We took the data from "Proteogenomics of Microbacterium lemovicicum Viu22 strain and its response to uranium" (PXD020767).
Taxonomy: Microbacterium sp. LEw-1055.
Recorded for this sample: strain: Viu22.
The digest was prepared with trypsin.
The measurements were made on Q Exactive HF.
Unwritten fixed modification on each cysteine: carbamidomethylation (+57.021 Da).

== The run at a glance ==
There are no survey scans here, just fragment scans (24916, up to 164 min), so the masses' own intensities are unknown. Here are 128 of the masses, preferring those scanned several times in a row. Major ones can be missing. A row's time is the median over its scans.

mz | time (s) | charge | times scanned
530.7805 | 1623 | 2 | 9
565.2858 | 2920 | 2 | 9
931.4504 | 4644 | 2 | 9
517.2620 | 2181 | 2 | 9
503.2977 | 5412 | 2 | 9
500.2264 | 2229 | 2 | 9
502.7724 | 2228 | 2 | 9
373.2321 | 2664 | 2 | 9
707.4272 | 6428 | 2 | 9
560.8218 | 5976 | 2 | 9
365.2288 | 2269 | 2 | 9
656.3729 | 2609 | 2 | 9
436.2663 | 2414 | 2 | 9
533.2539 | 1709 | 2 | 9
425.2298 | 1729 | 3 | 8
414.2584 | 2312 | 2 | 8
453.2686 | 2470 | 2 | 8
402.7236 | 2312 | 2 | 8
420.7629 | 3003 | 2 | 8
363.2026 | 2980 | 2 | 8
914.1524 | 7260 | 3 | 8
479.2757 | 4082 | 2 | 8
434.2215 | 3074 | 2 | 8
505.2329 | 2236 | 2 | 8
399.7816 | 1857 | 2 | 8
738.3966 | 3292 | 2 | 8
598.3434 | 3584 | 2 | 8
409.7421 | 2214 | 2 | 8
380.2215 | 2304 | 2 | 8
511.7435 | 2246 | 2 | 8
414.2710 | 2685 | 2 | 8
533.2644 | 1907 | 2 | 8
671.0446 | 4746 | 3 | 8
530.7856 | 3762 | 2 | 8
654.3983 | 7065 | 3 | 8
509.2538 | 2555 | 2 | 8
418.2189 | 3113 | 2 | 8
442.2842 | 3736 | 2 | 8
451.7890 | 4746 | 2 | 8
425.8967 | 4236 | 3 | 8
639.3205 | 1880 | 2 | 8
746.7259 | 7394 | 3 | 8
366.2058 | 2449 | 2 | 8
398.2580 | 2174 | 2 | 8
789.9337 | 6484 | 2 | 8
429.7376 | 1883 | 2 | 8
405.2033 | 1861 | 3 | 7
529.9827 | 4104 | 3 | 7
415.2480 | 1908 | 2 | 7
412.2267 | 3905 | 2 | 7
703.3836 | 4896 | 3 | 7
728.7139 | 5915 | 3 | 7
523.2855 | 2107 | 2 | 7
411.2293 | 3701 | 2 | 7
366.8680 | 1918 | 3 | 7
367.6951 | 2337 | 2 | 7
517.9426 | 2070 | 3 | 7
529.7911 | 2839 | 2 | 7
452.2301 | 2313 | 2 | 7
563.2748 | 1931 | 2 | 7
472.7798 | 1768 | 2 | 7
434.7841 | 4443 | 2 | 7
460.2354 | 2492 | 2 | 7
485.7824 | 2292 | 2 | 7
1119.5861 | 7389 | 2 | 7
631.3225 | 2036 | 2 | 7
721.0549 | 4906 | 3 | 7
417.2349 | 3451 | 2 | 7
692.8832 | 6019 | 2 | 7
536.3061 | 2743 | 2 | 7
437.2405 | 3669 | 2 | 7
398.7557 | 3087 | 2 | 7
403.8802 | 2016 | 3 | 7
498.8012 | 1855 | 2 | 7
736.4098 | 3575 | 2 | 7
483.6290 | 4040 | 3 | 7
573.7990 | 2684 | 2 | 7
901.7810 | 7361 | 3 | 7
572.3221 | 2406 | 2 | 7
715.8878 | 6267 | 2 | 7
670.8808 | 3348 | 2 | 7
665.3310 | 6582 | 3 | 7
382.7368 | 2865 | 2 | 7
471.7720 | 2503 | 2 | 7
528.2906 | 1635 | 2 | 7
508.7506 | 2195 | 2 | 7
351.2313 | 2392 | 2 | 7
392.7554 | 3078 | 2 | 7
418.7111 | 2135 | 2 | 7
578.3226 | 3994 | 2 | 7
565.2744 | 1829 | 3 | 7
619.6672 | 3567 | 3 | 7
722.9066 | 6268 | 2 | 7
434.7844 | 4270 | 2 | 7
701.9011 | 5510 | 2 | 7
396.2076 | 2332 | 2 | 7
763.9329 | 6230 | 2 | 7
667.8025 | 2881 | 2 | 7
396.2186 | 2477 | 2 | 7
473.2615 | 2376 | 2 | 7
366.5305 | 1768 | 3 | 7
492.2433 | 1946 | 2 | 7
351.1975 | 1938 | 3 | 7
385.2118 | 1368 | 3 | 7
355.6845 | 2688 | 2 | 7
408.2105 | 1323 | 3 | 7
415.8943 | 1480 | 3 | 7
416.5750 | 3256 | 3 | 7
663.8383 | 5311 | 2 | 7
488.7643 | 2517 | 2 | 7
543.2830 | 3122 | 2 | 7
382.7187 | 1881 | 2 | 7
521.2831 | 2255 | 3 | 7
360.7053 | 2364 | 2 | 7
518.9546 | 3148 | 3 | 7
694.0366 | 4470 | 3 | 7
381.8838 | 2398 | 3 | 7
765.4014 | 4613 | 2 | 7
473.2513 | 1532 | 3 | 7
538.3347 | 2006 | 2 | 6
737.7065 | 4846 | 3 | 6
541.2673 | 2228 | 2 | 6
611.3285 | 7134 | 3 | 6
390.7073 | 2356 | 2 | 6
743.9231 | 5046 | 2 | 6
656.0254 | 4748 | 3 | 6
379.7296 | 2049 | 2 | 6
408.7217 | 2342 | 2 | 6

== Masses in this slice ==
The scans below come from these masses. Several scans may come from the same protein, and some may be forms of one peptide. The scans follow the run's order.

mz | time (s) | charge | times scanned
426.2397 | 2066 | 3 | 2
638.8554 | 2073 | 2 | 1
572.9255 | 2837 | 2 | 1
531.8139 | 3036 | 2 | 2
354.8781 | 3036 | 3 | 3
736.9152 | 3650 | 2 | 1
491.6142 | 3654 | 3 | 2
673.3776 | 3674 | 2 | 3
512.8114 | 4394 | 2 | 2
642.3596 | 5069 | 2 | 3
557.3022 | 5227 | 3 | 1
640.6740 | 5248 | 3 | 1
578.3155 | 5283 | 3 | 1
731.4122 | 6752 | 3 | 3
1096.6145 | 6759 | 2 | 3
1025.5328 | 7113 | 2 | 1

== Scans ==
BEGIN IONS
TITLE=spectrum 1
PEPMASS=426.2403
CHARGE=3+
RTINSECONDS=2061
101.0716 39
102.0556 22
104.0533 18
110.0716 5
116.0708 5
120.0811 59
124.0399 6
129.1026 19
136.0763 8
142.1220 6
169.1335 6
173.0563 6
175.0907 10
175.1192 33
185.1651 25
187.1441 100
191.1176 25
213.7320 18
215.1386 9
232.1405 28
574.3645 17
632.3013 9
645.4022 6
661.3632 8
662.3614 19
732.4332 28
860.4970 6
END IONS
Matched peaks: y1+ = 175.1192; y5+ = 574.3645; y6+ = 645.4022; y7+ = 732.4332; y8+ = 860.4970; b2+ = 215.1386; b6+ = 632.3013; a2+ = 187.1441; imm(Q) = 101.0716; imm(M) = 104.0533
Likeliest peptide: TLMAQSAGTLKR
Match confidence: near certain

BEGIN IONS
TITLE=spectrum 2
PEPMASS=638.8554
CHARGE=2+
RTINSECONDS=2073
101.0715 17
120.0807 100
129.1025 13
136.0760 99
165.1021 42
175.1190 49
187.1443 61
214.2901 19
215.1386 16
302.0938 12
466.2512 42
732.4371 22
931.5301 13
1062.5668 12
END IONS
The same neutral mass as scan 1, at another charge and at about the same time. Recurring here: scan 1's b2+, y1+ and y7+.
Matched peaks: y1+ = 175.1190; y7+ = 732.4371; y9+ = 931.5301; y10+ = 1062.5668; b2+ = 215.1386; a2+ = 187.1443; imm(Q) = 101.0715
Likeliest peptide: TLMAQSAGTLKR
Match confidence: very likely

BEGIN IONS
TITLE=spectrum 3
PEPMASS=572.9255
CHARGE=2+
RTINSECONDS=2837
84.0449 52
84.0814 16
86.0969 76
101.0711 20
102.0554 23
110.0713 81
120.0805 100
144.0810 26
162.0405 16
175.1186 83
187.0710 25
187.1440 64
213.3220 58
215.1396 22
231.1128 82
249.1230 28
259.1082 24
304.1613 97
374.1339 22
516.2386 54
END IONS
Matched peaks: none made
Likeliest peptide: none found

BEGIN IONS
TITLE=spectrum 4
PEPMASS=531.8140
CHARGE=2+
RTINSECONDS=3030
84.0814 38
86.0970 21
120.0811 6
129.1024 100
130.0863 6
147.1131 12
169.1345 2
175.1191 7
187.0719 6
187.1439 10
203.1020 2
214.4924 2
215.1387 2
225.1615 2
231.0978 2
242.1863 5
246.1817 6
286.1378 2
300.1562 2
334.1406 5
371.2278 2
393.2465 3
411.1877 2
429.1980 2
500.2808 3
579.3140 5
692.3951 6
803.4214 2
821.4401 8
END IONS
Matched peaks: y1+ = 147.1131; y2+ = 246.1817; y3+ = 393.2465; y5+ = 579.3140; y6+ = 692.3951; y7+ = 821.4401; b2+ = 242.1863; b3+ = 371.2278; y1-H2O+ = 129.1024; y1-NH3+ = 130.0863; y7-H2O+ = 803.4214; b2-NH3+ = 225.1615; internal-ELG = 300.1562; internal-GEF = 334.1406; internal-ELGE = 429.1980; imm(K-NH3) = 84.0814; imm(L/I) = 86.0970; imm(F) = 120.0811
Likeliest peptide: LKELGEFVK
Match confidence: near certain
Protein: Translation initiation factor IF-2 (infB, A0A4Y3QHI4, Microbacterium testaceum)

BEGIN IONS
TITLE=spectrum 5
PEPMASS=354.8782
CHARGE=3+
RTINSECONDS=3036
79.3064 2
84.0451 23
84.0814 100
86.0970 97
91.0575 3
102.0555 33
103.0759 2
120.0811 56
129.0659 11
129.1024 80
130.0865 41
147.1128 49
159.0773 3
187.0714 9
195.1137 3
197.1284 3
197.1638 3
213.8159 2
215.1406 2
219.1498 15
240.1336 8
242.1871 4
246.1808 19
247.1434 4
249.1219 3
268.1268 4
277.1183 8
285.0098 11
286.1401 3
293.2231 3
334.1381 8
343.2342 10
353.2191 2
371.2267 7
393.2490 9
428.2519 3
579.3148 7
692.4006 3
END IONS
The same neutral mass as scan 4, at another charge and at about the same time. Shared peaks include scan 4's b2+, b3+, y1+, y2+, y3+, y5+ and y6+.
Matched peaks: y1+ = 147.1128; y2+ = 246.1808; y3+ = 393.2490; y3++ = 197.1284; y5+ = 579.3148; y6+ = 692.4006; b2+ = 242.1871; b3+ = 371.2267; y1-H2O+ = 129.1024; y1-NH3+ = 130.0865; b3-H2O+ = 353.2191; a3+ = 343.2342; internal-GE-CO = 159.0773; internal-GE = 187.0714; internal-FV-CO = 219.1498; internal-FV = 247.1434; internal-EF-CO = 249.1219; internal-EF = 277.1183; internal-GEF = 334.1381; internal-KELG = 428.2519; imm(E-H2O) = 84.0451; imm(K-NH3) = 84.0814; imm(L/I) = 86.0970; imm(E) = 102.0555; imm(F) = 120.0811
Likeliest peptide: LKELGEFVK
Match confidence: near certain
Protein: Translation initiation factor IF-2 (infB, A0A4Y3QHI4, Microbacterium testaceum)

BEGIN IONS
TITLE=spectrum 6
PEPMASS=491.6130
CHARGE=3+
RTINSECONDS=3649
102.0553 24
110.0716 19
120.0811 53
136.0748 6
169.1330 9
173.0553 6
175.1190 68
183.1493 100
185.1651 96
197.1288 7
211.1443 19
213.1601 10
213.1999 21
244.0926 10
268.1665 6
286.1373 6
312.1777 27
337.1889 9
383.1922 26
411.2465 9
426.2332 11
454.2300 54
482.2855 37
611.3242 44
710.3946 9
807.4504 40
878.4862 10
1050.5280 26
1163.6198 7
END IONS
Matched peaks: y1+ = 175.1190; y2+ = 312.1777; y3+ = 411.2465; y4+ = 482.2855; y5+ = 611.3242; y6+ = 710.3946; y7+ = 807.4504; y8+ = 878.4862; y10+ = 1050.5280; y11+ = 1163.6198; b2+ = 213.1601; a2+ = 185.1651; internal-PV-CO = 169.1330; internal-GD = 173.0553; internal-IP-CO = 183.1493; internal-PV = 197.1288; internal-IP = 211.1443; internal-GDA = 244.0926; internal-PLG = 268.1665; internal-LGD = 286.1373; internal-PLGD = 383.1922; internal-PLGDA = 454.2300; imm(E) = 102.0553; imm(H) = 110.0716
Likeliest peptide: VIPLGDAPVEAVHR
Match confidence: near certain

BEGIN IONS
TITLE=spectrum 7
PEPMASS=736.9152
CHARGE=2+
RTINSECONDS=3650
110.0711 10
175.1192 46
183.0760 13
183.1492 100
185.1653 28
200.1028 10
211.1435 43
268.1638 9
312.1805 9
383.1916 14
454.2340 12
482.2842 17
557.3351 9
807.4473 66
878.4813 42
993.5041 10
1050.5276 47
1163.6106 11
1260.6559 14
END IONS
The same neutral mass as scan 6, in a different charge state and at about the same time. The peaks in common include scan 6's y1+, y2+, y4+, y7+, y8+, y10+ and y11+.
Matched peaks: y1+ = 175.1192; y2+ = 312.1805; y4+ = 482.2842; y7+ = 807.4473; y8+ = 878.4813; y9+ = 993.5041; y10+ = 1050.5276; y11+ = 1163.6106; y12+ = 1260.6559; a2+ = 185.1653; internal-IP-CO = 183.1492; internal-IP = 211.1435; internal-PLG = 268.1638; internal-PLGD = 383.1916; imm(H) = 110.0711
Likeliest peptide: VIPLGDAPVEAVHR
Match confidence: near certain

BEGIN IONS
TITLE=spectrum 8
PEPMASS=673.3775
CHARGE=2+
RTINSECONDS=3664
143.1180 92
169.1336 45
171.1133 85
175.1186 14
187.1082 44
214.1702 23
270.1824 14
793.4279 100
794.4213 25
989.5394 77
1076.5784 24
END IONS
Matched peaks: y1+ = 175.1186; y7+ = 793.4279; y9+ = 989.5394; y10+ = 1076.5784; b2+ = 171.1133; b3+ = 270.1824; a2+ = 143.1180; internal-VS = 187.1082
Likeliest peptide: AVVSPVPYSTVAR
Match confidence: very likely

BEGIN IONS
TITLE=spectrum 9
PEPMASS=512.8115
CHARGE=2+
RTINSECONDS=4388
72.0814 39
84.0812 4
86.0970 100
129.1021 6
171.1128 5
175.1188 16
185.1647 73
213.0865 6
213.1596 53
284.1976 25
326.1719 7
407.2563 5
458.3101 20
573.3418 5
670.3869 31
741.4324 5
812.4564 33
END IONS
Matched peaks: y1+ = 175.1188; y4+ = 458.3101; y5+ = 573.3418; y6+ = 670.3869; y7+ = 741.4324; y8+ = 812.4564; b2+ = 213.1596; b3+ = 284.1976; a2+ = 185.1647; internal-VA = 171.1128; internal-PD = 213.0865; internal-PDI = 326.1719; imm(V) = 72.0814; imm(L/I) = 86.0970
Likeliest peptide: LVAAPDILGR
Match confidence: near certain

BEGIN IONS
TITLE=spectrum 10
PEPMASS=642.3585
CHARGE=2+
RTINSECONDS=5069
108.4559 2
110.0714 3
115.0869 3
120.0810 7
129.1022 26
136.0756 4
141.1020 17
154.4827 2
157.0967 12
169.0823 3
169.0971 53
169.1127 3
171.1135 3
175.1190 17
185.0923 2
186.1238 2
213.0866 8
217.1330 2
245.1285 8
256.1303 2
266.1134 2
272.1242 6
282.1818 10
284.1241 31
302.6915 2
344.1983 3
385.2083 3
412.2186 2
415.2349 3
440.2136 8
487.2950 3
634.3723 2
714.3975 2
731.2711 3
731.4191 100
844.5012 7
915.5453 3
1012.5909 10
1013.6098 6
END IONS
Matched peaks: y1+ = 175.1190; y5+ = 487.2950; y6+ = 634.3723; y7+ = 731.4191; y8+ = 844.5012; y9+ = 915.5453; y10+ = 1012.5909; b2+ = 157.0967; b3+ = 272.1242; b5+ = 440.2136; y7-NH3+ = 714.3975; a2+ = 129.1022; a5+ = 412.2186; internal-PA-CO = 141.1020; internal-PA = 169.0971; internal-VA = 171.1135; internal-DP-CO = 185.0923; internal-DP = 213.0866; internal-PF-CO = 217.1330; internal-PF = 245.1285; internal-PAI = 282.1818; internal-DPA = 284.1241; internal-PFV = 344.1983; internal-PFVA = 415.2349; imm(F) = 120.0810
Likeliest peptide: GVDPAIPFVAAAR
Match confidence: near certain

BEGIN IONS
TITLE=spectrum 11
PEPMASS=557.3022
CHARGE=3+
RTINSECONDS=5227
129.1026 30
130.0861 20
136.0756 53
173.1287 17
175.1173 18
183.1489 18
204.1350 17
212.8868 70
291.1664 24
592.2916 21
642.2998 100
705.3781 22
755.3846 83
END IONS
Matched peaks: y2+ = 204.1350; y3+ = 291.1664; y6+ = 592.2916; y7+ = 705.3781; b5+ = 642.2998; b6+ = 755.3846; y1-H2O+ = 129.1026; y1-NH3+ = 130.0861
Likeliest peptide: SWRPDLPLLAETSGK
Match confidence: very likely
Protein: L-glutamate gamma-semialdehyde dehydrogenase (MLI01_22830, A0A4Y4B6J0, Microbacterium maritypicum)

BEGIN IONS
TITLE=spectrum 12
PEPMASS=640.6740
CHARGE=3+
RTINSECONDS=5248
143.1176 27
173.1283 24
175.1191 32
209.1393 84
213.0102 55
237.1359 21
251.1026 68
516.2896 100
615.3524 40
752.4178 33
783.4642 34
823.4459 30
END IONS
Matched peaks: y1+ = 175.1191; y5+ = 516.2896; y6+ = 615.3524; y7+ = 752.4178; a2+ = 251.1026; internal-VH-CO = 209.1393; internal-VH = 237.1359
Likeliest peptide: DYVHVADIALAHVAAAQR
Match confidence: very likely

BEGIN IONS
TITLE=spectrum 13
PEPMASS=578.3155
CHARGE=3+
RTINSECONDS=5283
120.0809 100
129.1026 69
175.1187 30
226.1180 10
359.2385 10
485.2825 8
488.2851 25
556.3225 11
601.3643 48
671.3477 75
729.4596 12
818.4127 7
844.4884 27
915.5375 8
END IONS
Matched peaks: y1+ = 175.1187; y3+ = 359.2385; y4+ = 488.2851; y5+ = 601.3643; y6+ = 729.4596; y7+ = 844.4884; y8+ = 915.5375; b5+ = 485.2825; b6+ = 556.3225; b7+ = 671.3477; b8+ = 818.4127; imm(F) = 120.0809
Likeliest peptide: RGASIADFADKLEALR
Match confidence: near certain
Protein: Translation initiation factor IF-2 (infB, A0A4Y3QHI4, Microbacterium testaceum)

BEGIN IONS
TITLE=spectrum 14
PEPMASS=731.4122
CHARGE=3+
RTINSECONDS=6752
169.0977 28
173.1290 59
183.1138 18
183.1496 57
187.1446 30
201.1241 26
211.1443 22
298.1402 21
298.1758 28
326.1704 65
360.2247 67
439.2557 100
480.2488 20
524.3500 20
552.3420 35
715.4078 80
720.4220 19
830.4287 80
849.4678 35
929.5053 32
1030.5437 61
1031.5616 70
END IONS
Matched peaks: y3+ = 360.2247; y7+ = 715.4078; y8+ = 830.4287; y9+ = 929.5053; y10+ = 1030.5437; b2+ = 211.1443; b4+ = 439.2557; b5+ = 552.3420; b7+ = 720.4220; b8+ = 849.4678; b10-H2O+ = 1031.5616; a2+ = 183.1496; internal-PA = 169.0977; internal-VT-CO = 173.1290; internal-VT-H2O = 183.1138; internal-VT = 201.1241; internal-PAE = 298.1402; internal-PID = 326.1704
Likeliest peptide: LPIDIPAEVTITVDGQAVNVK
Match confidence: near certain

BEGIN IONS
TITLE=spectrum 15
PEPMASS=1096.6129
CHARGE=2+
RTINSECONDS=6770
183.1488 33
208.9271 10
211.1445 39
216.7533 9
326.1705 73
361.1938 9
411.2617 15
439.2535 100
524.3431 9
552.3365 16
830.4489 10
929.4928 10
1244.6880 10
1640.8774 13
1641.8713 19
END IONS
The same neutral mass as scan 14, in a different charge state and at about the same time. The peaks in common include that scan's b2+, b4+, b5+ and y9+.
Matched peaks: y8+ = 830.4489; y9+ = 929.4928; y12+ = 1244.6880; y16+ = 1640.8774; b2+ = 211.1445; b4+ = 439.2535; b5+ = 552.3365; a2+ = 183.1488; a4+ = 411.2617; a5+ = 524.3431; internal-PID = 326.1705; y16+ M+1 = 1641.8713
Likeliest peptide: LPIDIPAEVTITVDGQAVNVK
Match confidence: very likely

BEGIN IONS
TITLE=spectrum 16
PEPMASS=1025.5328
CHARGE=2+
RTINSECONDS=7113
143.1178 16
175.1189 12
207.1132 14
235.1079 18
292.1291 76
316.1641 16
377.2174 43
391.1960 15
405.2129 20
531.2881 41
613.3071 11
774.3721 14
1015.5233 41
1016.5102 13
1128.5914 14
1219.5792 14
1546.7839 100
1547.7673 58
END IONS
Matched peaks: y1+ = 175.1189; y5+ = 531.2881; y8+ = 774.3721; y11+ = 1015.5233; y12+ = 1128.5914; y16+ = 1546.7839; b2+ = 235.1079; b3+ = 292.1291; b4+ = 405.2129; a2+ = 207.1132; a4+ = 377.2174
Likeliest peptide: AYGIVPSSFLGALGADAGVER
Match confidence: very likely

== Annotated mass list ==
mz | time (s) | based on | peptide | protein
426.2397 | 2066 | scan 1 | TLMAQSAGTLKR | -
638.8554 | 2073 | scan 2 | TLMAQSAGTLKR | -
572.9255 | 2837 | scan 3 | unknown | -
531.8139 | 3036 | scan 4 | LKELGEFVK | infB
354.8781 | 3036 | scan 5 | LKELGEFVK | infB
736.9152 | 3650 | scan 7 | VIPLGDAPVEAVHR | -
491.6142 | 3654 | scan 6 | VIPLGDAPVEAVHR | -
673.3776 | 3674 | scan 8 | AVVSPVPYSTVAR | -
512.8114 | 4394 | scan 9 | LVAAPDILGR | -
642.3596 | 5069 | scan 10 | GVDPAIPFVAAAR | -
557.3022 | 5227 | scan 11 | SWRPDLPLLAETSGK | L-glutamate gamma-semialdehyde dehydrogenase (A0A4Y4B6J0)
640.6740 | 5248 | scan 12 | DYVHVADIALAHVAAAQR | -
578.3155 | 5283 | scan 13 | RGASIADFADKLEALR | infB
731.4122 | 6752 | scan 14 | LPIDIPAEVTITVDGQAVNVK | -
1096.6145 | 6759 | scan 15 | LPIDIPAEVTITVDGQAVNVK | -
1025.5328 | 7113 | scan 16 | AYGIVPSSFLGALGADAGVER | -

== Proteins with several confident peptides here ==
- Scans 4, 5 and 13: 2 peptides of Translation initiation factor IF-2 (infB, A0A4Y3QHI4, Microbacterium testaceum). These scans cover residues 24-32 and 338-353 of its 936 residues.